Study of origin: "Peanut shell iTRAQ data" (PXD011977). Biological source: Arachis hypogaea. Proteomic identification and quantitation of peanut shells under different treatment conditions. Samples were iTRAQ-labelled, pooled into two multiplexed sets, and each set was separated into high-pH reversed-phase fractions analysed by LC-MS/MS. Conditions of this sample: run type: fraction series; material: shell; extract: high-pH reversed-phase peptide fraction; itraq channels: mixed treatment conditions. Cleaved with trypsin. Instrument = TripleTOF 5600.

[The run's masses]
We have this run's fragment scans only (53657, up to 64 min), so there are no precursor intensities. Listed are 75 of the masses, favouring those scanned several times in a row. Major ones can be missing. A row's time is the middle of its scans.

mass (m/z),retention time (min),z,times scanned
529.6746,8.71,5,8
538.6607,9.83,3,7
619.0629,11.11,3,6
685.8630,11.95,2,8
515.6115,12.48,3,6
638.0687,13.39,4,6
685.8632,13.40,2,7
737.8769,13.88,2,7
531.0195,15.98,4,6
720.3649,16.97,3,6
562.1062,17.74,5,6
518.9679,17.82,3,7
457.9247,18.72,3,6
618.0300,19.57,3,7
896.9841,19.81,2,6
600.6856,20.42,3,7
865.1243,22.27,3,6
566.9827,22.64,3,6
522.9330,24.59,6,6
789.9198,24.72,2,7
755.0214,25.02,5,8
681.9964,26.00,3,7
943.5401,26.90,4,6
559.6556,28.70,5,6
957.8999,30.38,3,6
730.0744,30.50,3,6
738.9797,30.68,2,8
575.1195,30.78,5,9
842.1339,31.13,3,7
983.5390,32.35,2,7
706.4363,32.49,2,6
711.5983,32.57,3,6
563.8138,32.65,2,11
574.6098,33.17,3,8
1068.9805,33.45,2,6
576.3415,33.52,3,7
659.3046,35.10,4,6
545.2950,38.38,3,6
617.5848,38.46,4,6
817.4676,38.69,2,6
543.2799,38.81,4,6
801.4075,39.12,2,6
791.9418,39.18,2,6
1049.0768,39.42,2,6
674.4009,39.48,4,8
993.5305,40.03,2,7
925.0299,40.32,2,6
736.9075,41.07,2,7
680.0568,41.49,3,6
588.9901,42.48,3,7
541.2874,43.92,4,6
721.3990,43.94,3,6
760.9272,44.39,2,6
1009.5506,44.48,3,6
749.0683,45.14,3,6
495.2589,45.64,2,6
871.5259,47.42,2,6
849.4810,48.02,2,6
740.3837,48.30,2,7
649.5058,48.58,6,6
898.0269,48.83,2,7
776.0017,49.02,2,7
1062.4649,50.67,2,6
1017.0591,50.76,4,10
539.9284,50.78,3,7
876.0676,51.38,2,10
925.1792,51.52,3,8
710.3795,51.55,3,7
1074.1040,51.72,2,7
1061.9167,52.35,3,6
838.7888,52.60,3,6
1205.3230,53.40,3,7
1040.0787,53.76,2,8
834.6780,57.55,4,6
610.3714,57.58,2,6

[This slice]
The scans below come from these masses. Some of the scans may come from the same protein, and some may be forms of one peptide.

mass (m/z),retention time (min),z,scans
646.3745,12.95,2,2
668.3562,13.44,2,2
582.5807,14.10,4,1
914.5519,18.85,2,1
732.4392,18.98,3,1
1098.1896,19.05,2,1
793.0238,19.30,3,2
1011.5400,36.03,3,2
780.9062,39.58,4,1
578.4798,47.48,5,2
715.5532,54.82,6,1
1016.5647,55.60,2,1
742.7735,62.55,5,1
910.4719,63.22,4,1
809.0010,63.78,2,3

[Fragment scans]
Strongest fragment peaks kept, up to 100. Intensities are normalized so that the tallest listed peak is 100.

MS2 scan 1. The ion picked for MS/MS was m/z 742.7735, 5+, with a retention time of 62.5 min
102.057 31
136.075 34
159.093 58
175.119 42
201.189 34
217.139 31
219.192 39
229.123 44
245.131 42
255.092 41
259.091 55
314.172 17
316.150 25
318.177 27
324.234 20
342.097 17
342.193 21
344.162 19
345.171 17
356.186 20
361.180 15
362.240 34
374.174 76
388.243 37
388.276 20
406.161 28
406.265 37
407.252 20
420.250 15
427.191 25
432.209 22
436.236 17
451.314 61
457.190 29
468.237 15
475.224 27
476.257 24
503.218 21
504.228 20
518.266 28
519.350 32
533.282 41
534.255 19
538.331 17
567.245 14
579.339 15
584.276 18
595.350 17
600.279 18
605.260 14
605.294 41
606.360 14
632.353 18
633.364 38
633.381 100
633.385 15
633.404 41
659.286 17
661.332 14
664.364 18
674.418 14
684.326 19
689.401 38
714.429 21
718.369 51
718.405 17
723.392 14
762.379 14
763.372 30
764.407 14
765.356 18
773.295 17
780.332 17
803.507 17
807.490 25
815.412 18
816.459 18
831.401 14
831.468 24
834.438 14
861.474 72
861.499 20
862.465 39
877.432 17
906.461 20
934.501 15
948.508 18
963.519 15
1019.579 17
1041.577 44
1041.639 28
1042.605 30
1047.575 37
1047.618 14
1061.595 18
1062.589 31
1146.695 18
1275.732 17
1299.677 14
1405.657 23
Candidate sequences:
1) [iTRAQ8plex]-TINPMWNEDLMFVAAEPFEEPLILSVEDR, probability 85%
Labelled peaks: 159.093 (imm. W), 175.119 (y1), 316.150 (int SVE), 374.174 (int EPF), 406.161 (int FEE), 406.265 (b1), 503.218 (int EPFE), 518.266 (y4), 519.350 (b2), 605.294 (y5), 633.385 (b3), 718.369 (y6), 773.295 (int PMWNED), 831.468 (y7), 861.474 (b5), 948.508 (y17-H2O 2+), 1041.577 (y9), 1047.575 (b6), 1299.677 (y11), 1405.657 (b9)

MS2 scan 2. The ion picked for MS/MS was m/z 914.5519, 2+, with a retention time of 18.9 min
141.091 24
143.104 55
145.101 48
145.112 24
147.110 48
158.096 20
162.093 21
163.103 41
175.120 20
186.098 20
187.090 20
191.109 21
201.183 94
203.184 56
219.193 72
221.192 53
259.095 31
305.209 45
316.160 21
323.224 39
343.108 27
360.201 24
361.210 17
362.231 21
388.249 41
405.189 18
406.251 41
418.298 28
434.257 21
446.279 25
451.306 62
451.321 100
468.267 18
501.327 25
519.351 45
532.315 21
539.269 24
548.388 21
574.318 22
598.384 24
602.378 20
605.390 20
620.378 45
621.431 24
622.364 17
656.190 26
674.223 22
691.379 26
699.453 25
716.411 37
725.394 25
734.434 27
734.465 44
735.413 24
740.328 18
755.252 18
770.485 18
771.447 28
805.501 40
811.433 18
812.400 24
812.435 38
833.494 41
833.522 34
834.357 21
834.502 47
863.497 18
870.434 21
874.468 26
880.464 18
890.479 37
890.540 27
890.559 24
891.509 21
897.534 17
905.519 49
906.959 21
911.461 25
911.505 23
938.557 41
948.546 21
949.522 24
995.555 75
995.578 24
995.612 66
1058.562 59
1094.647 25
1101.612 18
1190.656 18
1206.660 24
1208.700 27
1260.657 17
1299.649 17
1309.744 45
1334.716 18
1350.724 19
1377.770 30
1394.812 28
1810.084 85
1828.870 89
Candidate sequences:
1) [iTRAQ8plex]-TLTNVGPAATFK[iTRAQ8plex], probability 98%
Labelled peaks: 451.321 (y1), 501.327 (b2-H2O), 519.351 (b2), 598.384 (y2), 602.378 (b3-H2O), 716.411 (b4-H2O), 734.434 (b4), 770.485 (y4), 833.494 (b5), 890.540 (b6), 938.557 (y6), 995.578 (y7), 1094.647 (y8), 1208.700 (y9), 1309.744 (y10), 1377.770 (b11)

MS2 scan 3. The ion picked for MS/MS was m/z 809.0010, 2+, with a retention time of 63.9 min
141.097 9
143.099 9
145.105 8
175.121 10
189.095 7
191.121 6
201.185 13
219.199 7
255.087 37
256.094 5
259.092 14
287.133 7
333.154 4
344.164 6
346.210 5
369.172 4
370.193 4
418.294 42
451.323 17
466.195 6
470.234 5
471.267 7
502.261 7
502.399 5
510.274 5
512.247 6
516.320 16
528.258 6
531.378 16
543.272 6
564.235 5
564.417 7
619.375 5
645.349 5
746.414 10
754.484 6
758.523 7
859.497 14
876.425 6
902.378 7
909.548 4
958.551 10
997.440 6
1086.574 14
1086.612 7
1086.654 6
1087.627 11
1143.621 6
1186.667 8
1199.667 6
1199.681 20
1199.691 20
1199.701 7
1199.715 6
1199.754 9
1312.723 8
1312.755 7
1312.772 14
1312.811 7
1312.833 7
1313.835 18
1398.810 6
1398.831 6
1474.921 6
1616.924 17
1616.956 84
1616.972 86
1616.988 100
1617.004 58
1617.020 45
Candidate sequences:
1) [iTRAQ8plex]-LIQVLTELVER, probability 99%
Labelled peaks: 175.121 (y1), 287.133 (y2-NH3), 418.294 (b1), 471.267 (y8-NH3 2+), 516.320 (y4), 531.378 (b2), 645.349 (y5), 746.414 (y6), 859.497 (y7), 958.551 (y8), 1086.612 (y9), 1199.701 (y10), 1313.835 (b9), 1616.988 (precursor)

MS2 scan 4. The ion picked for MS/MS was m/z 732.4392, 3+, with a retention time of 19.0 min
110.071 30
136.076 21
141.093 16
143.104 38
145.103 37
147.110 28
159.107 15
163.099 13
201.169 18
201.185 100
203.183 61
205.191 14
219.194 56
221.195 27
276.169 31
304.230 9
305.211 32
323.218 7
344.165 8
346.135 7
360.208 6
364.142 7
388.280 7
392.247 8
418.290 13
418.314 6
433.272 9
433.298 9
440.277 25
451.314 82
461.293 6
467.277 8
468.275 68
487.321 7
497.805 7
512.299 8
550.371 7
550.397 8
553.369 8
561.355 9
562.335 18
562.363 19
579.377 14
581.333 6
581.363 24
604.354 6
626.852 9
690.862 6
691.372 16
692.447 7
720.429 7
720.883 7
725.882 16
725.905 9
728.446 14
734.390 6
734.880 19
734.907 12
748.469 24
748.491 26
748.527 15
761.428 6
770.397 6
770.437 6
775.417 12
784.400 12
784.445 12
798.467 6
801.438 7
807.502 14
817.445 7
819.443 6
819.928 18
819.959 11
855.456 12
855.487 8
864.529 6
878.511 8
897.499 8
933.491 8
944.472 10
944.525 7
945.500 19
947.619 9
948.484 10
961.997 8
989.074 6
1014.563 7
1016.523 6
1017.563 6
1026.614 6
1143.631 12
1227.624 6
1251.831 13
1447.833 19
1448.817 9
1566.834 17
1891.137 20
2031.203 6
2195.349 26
Candidate sequences:
1) [iTRAQ8plex]-YLFTDAK[iTRAQ8plex]PTVK[iTRAQ8plex], probability 99%
Labelled peaks: 136.076 (imm. Y), 305.211 (whole tag), 440.277 (a1), 451.314 (y1), 468.275 (b1), 550.397 (y2), 553.369 (a2), 581.363 (b2), 748.491 (y4), 864.529 (y10 2+), 1251.831 (y6), 1447.833 (b7)

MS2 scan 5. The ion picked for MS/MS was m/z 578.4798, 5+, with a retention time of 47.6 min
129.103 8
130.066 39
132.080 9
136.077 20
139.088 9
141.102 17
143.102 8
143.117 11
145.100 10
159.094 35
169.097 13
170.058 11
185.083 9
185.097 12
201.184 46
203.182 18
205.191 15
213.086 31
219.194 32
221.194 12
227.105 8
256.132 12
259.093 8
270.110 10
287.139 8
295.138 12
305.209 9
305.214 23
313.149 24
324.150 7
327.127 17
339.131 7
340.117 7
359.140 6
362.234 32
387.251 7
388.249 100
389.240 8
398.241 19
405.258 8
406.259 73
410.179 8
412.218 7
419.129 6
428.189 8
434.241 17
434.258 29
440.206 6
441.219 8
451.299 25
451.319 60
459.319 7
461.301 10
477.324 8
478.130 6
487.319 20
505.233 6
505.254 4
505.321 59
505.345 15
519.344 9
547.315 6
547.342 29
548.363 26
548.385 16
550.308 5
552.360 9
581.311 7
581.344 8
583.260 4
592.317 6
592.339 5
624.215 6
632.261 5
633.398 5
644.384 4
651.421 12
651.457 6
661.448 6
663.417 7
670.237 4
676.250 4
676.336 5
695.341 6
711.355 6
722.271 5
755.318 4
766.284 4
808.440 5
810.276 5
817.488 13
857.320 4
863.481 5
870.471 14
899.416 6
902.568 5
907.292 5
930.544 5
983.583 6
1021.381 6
Candidate sequences: none found

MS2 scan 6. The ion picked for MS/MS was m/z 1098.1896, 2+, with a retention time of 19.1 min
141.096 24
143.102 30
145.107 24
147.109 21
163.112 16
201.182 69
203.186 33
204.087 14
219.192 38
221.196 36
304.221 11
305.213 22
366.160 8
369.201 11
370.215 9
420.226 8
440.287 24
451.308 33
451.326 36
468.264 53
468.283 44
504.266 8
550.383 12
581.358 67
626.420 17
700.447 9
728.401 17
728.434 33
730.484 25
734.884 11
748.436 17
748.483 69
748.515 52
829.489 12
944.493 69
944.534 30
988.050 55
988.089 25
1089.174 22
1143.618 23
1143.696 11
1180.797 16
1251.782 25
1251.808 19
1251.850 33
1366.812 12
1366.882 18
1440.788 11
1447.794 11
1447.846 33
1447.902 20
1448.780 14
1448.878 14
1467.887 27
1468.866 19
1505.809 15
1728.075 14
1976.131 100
The same neutral mass as scan 4, in a different charge state and at about the same time. The peaks in common include that scan's b1, b2, b7, y1, y4 and y6.
Candidate sequences:
1) [iTRAQ8plex]-YLFTDAK[iTRAQ8plex]PTVK[iTRAQ8plex], probability 99%
Labelled peaks: 305.213 (whole tag), 440.287 (a1), 451.326 (y1), 468.283 (b1), 550.383 (y2), 581.358 (b2), 626.420 (y6 2+), 700.447 (a3), 728.434 (b3), 730.484 (y4-H2O), 748.483 (y4), 829.489 (b4), 944.493 (b5), 1089.174 (precursor-H2O 2+), 1180.797 (y5), 1251.808 (y6), 1447.846 (b7), 1467.887 (y8), 1728.075 (y10)

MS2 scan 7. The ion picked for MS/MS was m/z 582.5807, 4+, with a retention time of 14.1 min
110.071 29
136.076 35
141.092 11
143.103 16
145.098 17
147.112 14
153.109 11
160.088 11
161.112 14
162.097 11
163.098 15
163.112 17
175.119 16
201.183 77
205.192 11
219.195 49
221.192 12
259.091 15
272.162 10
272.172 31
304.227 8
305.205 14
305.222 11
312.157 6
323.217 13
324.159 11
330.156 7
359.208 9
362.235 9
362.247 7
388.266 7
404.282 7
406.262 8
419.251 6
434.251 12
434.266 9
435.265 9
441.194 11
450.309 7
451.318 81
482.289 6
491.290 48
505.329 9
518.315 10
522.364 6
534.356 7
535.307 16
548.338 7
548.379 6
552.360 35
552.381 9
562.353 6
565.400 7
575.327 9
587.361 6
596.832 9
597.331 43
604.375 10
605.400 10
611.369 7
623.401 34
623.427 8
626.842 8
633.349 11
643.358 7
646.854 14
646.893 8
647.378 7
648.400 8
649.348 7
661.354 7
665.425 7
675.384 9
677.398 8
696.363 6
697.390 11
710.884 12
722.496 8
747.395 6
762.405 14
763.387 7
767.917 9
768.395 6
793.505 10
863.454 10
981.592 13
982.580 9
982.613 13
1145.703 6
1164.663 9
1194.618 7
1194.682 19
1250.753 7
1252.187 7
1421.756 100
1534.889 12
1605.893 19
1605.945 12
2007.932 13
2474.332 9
Candidate sequences:
1) [iTRAQ8plex]-EK[iTRAQ8plex]DPDVEIAVATK[iTRAQ8plex], probability 99%
Labelled peaks: 406.262 (a1), 434.251 (b1), 441.194 (int PDVE), 451.318 (y1), 482.289 (b3-H2O 2+), 491.290 (b3 2+), 518.315 (y7 2+), 534.356 (y2-H2O), 552.360 (y2), 597.331 (b5 2+), 605.400 (y3-H2O), 623.401 (y3), 646.854 (b6 2+), 767.917 (b8 2+), 793.505 (y5), 981.592 (b3), 1421.756 (b7), 1605.893 (b9)

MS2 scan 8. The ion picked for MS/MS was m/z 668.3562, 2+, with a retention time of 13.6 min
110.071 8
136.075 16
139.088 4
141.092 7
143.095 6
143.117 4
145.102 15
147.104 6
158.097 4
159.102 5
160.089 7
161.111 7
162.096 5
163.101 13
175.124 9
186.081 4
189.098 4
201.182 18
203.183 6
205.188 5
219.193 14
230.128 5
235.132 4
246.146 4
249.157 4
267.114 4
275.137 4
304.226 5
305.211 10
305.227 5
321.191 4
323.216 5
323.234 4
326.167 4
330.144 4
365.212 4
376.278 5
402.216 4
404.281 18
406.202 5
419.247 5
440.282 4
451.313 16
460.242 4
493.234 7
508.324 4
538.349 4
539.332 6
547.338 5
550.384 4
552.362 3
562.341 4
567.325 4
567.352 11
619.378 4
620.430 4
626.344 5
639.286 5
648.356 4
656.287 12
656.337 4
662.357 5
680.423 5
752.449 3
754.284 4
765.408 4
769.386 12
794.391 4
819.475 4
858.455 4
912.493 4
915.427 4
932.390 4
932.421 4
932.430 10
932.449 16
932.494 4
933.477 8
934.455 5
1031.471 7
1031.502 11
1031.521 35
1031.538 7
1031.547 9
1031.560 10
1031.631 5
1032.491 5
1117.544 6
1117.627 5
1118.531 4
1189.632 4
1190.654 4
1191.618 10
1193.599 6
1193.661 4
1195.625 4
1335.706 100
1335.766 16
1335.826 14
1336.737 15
Candidate sequences:
1) [iTRAQ8plex]-VYIYSSGSR, probability 90%
Labelled peaks: 136.075 (imm. Y), 305.211 (whole tag), 404.281 (b1), 406.202 (y4), 493.234 (y5), 567.352 (b2), 639.286 (y6-NH3), 680.423 (b3), 769.386 (y7), 915.427 (y8-NH3), 932.449 (y8)

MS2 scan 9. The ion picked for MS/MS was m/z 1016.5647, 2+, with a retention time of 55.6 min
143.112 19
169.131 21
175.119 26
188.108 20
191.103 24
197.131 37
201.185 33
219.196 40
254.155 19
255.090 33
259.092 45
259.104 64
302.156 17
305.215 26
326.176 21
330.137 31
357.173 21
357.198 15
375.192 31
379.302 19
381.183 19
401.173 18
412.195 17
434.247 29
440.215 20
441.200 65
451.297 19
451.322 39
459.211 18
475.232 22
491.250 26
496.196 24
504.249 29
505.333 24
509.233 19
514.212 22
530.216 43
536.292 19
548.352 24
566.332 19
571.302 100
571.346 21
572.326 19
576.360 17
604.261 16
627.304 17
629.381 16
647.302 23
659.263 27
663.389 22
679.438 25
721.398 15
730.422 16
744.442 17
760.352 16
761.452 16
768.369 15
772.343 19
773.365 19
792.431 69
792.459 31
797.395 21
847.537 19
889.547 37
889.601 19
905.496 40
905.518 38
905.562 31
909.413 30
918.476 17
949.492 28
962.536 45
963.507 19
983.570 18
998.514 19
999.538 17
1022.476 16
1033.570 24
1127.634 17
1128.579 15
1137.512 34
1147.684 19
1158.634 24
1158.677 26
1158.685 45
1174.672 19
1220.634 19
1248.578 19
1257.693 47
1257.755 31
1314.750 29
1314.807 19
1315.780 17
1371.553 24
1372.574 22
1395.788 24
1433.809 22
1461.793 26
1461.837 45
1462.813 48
Candidate sequences:
1) [iTRAQ8plex]-SLASEIGPVVGFPVENL, probability 99%
Labelled peaks: 357.173 (y3-H2O), 375.192 (y3), 505.333 (b2), 571.302 (y5), 576.360 (b3), 663.389 (b4), 792.431 (b5), 905.518 (b6), 962.536 (b7), 1158.677 (b9), 1257.755 (b10), 1314.750 (b11), 1461.837 (b12)

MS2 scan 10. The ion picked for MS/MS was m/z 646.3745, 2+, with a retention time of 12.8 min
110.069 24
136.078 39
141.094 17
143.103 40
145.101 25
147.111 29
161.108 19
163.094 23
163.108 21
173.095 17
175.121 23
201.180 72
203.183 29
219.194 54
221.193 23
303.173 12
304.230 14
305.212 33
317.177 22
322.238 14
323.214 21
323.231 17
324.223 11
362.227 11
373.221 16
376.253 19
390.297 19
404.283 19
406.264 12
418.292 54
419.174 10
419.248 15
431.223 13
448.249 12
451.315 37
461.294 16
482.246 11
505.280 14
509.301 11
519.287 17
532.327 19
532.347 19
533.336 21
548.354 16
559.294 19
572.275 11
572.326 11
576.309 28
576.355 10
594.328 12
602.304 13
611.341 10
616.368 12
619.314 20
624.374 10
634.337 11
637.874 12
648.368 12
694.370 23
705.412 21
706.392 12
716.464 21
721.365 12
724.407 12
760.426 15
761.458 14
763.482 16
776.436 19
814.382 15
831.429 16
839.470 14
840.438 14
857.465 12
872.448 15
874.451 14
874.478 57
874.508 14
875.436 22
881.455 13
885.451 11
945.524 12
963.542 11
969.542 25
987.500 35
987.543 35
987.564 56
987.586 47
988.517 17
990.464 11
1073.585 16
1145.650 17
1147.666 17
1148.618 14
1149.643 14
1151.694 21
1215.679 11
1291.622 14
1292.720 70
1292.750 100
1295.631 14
Candidate sequences:
1) [iTRAQ8plex]-LNIAAGTATR, probability 90%
Labelled peaks: 175.121 (y1), 305.212 (whole tag), 390.297 (a1), 418.292 (b1), 431.223 (y4-NH3), 448.249 (y4), 505.280 (y5), 532.347 (b2), 559.294 (y6-NH3), 576.309 (y6), 637.874 (precursor-NH3 2+), 716.464 (b4), 760.426 (y8), 874.478 (y9)

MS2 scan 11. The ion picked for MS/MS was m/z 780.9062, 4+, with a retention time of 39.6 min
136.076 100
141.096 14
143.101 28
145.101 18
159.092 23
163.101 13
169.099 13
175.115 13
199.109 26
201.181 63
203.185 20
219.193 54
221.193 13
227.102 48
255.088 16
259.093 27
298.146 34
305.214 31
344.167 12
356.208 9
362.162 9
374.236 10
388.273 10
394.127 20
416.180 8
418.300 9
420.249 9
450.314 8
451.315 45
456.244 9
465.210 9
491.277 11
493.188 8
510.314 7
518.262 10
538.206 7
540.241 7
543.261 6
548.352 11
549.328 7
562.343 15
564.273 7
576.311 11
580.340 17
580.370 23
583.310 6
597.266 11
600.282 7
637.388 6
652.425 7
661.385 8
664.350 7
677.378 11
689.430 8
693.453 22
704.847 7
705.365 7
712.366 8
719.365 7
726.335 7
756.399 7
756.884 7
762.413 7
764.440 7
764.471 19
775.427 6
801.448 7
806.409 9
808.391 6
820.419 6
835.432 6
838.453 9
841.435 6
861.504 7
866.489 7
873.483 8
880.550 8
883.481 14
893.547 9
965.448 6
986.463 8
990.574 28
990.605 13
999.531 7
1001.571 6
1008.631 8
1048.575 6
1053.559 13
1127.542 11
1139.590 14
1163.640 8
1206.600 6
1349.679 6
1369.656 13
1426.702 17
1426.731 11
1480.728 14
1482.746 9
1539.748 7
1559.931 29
Candidate sequences:
1) TGYEK[iTRAQ8plex]DELEGIVYDDVPEALEK[iTRAQ8plex], probability 90%
Labelled peaks: 136.076 (imm. Y), 374.236 (y4-NH3 2+), 451.315 (y1), 493.188 (int VYDD), 562.343 (y2-H2O), 564.273 (b7 2+), 580.370 (y2), 693.453 (y3), 704.847 (b10-H2O 2+), 764.471 (y4), 806.409 (int EK[iTRAQ8plex]DE), 883.481 (b5), 990.574 (y6), 1053.559 (y16-NH3 2+), 1127.542 (b7), 1369.656 (b9), 1426.702 (b10), 1482.746 (y10), 1539.748 (b11)

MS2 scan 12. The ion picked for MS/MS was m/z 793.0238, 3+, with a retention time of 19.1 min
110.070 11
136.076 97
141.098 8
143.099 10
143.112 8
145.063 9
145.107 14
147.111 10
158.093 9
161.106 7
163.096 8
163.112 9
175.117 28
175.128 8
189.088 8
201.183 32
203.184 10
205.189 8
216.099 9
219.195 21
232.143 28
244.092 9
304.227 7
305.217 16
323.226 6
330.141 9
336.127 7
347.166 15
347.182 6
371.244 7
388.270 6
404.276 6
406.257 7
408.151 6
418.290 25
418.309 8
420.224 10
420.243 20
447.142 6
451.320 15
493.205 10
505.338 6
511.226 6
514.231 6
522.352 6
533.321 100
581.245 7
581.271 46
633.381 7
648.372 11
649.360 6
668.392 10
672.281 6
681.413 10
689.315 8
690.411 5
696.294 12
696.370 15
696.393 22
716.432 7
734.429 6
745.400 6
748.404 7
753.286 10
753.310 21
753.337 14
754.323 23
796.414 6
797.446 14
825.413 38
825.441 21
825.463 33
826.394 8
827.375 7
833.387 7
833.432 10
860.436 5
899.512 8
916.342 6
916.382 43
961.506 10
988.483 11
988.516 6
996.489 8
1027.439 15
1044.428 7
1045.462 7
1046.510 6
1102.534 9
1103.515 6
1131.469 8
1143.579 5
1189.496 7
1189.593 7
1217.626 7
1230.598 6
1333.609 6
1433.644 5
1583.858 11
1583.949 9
Candidate sequences:
1) [iTRAQ8plex]-LDYEYGGSGSQYGDAYGDR, probability 99%
Labelled peaks: 136.076 (imm. Y), 158.093 (y1-NH3), 175.117 (y1), 244.092 (int GDA), 330.141 (y3-NH3), 347.166 (y3), 418.290 (b1), 493.205 (y4-NH3), 505.338 (a2), 533.321 (b2), 581.271 (y5), 668.392 (a3), 696.294 (y6), 696.393 (b3), 753.310 (y7), 825.441 (b4), 916.382 (y8), 988.483 (b5), 1044.428 (y9), 1102.534 (b7), 1131.469 (y10), 1333.609 (b10)

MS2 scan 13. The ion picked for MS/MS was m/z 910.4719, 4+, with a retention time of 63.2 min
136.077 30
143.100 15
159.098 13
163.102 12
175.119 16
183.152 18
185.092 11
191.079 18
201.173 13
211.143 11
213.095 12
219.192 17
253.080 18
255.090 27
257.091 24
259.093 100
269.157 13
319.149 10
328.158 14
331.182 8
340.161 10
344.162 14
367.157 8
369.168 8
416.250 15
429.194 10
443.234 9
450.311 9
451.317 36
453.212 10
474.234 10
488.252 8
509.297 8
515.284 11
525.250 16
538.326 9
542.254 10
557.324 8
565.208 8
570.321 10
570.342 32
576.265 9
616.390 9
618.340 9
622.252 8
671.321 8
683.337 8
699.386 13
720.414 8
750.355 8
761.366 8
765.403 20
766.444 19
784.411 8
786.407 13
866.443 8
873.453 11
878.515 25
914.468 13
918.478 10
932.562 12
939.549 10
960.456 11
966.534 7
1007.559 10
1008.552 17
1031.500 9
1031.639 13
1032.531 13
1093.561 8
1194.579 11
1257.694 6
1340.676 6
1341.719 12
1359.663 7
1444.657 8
Candidate sequences:
1) [iTRAQ8plex]-NQAFIEFADLNQAIAMISYYASSSEPAQVR, probability 90%
Labelled peaks: 136.077 (imm. Y), 175.119 (y1), 570.342 (y5), 618.340 (b3), 699.386 (y6), 786.407 (y7), 873.453 (y8), 878.515 (b5), 960.456 (y9), 1007.559 (b6), 1031.500 (y10), 1194.579 (y11), 1340.676 (b9), 1444.657 (y13)

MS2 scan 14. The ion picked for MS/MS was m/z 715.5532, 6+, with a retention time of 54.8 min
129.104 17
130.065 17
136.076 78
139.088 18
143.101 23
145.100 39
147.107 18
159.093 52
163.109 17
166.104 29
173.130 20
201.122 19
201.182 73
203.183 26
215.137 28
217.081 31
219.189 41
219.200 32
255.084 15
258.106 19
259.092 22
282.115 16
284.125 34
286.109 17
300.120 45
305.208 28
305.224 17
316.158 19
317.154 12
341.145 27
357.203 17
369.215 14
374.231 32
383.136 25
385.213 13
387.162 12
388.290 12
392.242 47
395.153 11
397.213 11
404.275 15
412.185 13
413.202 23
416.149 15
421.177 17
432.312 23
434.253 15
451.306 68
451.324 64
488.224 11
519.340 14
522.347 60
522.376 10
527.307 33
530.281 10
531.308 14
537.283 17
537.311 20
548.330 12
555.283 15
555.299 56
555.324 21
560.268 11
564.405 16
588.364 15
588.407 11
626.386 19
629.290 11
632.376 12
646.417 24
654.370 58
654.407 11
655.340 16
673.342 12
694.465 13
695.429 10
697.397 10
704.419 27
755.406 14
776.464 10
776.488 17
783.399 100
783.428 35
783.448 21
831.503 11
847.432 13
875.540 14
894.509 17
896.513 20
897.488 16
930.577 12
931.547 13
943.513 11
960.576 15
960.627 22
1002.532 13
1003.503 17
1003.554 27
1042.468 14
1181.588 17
Candidate sequences:
1) [iTRAQ8plex]-SYVEISESLGVDK[iTRAQ8plex]PSDILFVTDVYQEATAAK[iTRAQ8plex] with an M+1 precursor, probability 70%
2) [iTRAQ8plex]-SYVEISESLGVDK[iTRAQ8plex]PSDILFVTDVYQ[Deamidated]EATAAK[iTRAQ8plex], probability 5%
A deamidated peptide is hard to tell from a heavier isotope of the unmodified one.
Labelled peaks for the leading candidate: 136.076 (imm. Y), 305.208 (whole tag), 374.231 (y5-H2O 2+), 392.242 (b1), 413.202 (int PSDI), 451.324 (y1), 522.347 (y2), 527.307 (a2), 537.283 (b2-H2O), 555.299 (b2), 626.386 (a3), 654.370 (b3), 704.419 (int GVDK[iTRAQ8plex]), 783.428 (b4), 894.509 (y6), 896.513 (b5), 1181.588 (b8-H2O)

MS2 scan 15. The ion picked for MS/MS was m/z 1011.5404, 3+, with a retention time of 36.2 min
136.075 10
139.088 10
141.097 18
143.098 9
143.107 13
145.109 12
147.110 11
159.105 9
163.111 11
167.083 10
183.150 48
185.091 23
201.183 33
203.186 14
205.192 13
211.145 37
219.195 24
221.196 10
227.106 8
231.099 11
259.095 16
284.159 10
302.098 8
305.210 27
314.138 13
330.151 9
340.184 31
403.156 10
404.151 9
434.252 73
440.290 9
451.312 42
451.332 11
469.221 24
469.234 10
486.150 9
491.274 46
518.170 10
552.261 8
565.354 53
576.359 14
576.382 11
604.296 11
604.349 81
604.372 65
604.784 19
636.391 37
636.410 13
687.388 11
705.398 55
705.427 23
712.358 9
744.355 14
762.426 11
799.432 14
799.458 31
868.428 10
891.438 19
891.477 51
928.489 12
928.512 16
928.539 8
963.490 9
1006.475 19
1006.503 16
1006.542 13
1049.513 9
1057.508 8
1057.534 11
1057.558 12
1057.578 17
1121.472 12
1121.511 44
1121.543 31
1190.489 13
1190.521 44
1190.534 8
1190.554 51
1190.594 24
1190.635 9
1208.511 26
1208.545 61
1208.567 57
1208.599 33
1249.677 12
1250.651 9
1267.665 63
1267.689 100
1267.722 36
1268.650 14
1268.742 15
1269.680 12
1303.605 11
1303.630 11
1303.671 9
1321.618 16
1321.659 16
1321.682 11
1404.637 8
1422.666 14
Candidate sequences:
1) [iTRAQ8plex]-EGITGEDDSLTTEIPLEEYANK[iTRAQ8plex], probability 99%
Labelled peaks: 136.075 (imm. Y), 302.098 (int GED), 305.210 (whole tag), 340.184 (int EIP), 434.252 (b1), 451.312 (y1), 491.274 (b2), 565.354 (y2), 576.359 (a3), 604.372 (b3), 636.391 (y3), 687.388 (b4-H2O), 705.398 (b4), 762.426 (b5), 799.458 (y4), 891.477 (b6), 928.512 (y5), 1006.503 (b7), 1057.558 (y6), 1121.511 (b8), 1190.554 (b9-H2O), 1208.567 (b9), 1249.677 (y8-H2O), 1250.651 (y8-NH3), 1267.689 (y8), 1303.630 (b10-H2O), 1321.659 (b10), 1422.666 (b11)

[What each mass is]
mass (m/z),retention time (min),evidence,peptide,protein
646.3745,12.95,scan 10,[iTRAQ8plex]-LNIAAGTATR,urease (A0A445B9Q6)
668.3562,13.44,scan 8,[iTRAQ8plex]-VYIYSSGSR,Probable bifunctional methylthioribulose-1-phosphate dehydratase/enolase-phosphatase E1 (A0A444Y4A9)
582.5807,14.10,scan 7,[iTRAQ8plex]-EK[iTRAQ8plex]DPDVEIAVATK[iTRAQ8plex],NADP-dependent oxidoreductase domain-containing protein (A0A444ZBJ3)
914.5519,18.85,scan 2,[iTRAQ8plex]-TLTNVGPAATFK[iTRAQ8plex],Subtilisin-like protease SBT1.7 (A0A445ETI5)
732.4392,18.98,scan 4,[iTRAQ8plex]-YLFTDAK[iTRAQ8plex]PTVK[iTRAQ8plex],Subtilisin-like protease SBT1.7 (A0A445ETI5)
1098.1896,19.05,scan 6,[iTRAQ8plex]-YLFTDAK[iTRAQ8plex]PTVK[iTRAQ8plex],Subtilisin-like protease SBT1.7 (A0A445ETI5)
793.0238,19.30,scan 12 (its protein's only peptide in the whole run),[iTRAQ8plex]-LDYEYGGSGSQYGDAYGDR,RRM domain-containing protein (A0A444XDJ1) (rests on one peptide)
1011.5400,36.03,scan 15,[iTRAQ8plex]-EGITGEDDSLTTEIPLEEYANK[iTRAQ8plex],urease (A0A445B9Q6)
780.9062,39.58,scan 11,TGYEK[iTRAQ8plex]DELEGIVYDDVPEALEK[iTRAQ8plex],Probable bifunctional methylthioribulose-1-phosphate dehydratase/enolase-phosphatase E1 (A0A444Y4A9)
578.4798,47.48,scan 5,not assigned,-
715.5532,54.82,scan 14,[iTRAQ8plex]-SYVEISESLGVDK[iTRAQ8plex]PSDILFVTDVYQEATAAK[iTRAQ8plex] with an M+1 precursor (uncertain),"Probable bifunctional methylthioribulose-1-phosphate dehydratase/enolase-phosphatase E1 (A0A444Y4A9), if the peptide is right"
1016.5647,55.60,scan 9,[iTRAQ8plex]-SLASEIGPVVGFPVENL,NADP-dependent oxidoreductase domain-containing protein (A0A444ZBJ3)
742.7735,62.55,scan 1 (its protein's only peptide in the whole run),[iTRAQ8plex]-TINPMWNEDLMFVAAEPFEEPLILSVEDR,C2 domain-containing protein (A0A445ECN7) (rests on one peptide)
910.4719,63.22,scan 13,[iTRAQ8plex]-NQAFIEFADLNQAIAMISYYASSSEPAQVR,RRM domain-containing protein (A0A445CAT4)
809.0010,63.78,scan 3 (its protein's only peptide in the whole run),[iTRAQ8plex]-LIQVLTELVER,"Tryptophan--tRNA ligase, cytoplasmic (A0A444XDK3) (rests on one peptide)"

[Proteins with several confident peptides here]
- Scans 2, 4 and 6: 2 peptides of Subtilisin-like protease SBT1.7 (Ahy_A01g003473, A0A445ETI5). These scans cover residues 459-469 and 678-689 of its 755 residues.
- Scans 7 and 9: 2 peptides of NADP-dependent oxidoreductase domain-containing protein (Ahy_B04g069044, A0A444ZBJ3). These scans cover residues 121-133 and 351-367 of its 367 residues.
- Scans 8 and 11: 2 peptides of Probable bifunctional methylthioribulose-1-phosphate dehydratase/enolase-phosphatase E1 (Ahy_B08g092587, A0A444Y4A9). These scans cover residues 388-409 and 430-438 of its 545 residues. Scan 14 may belong here too.
- Scans 10 and 15: 2 peptides of urease (Ahy_A10g050566, A0A445B9Q6). These scans cover residues 244-253 and 311-332 of its 905 residues.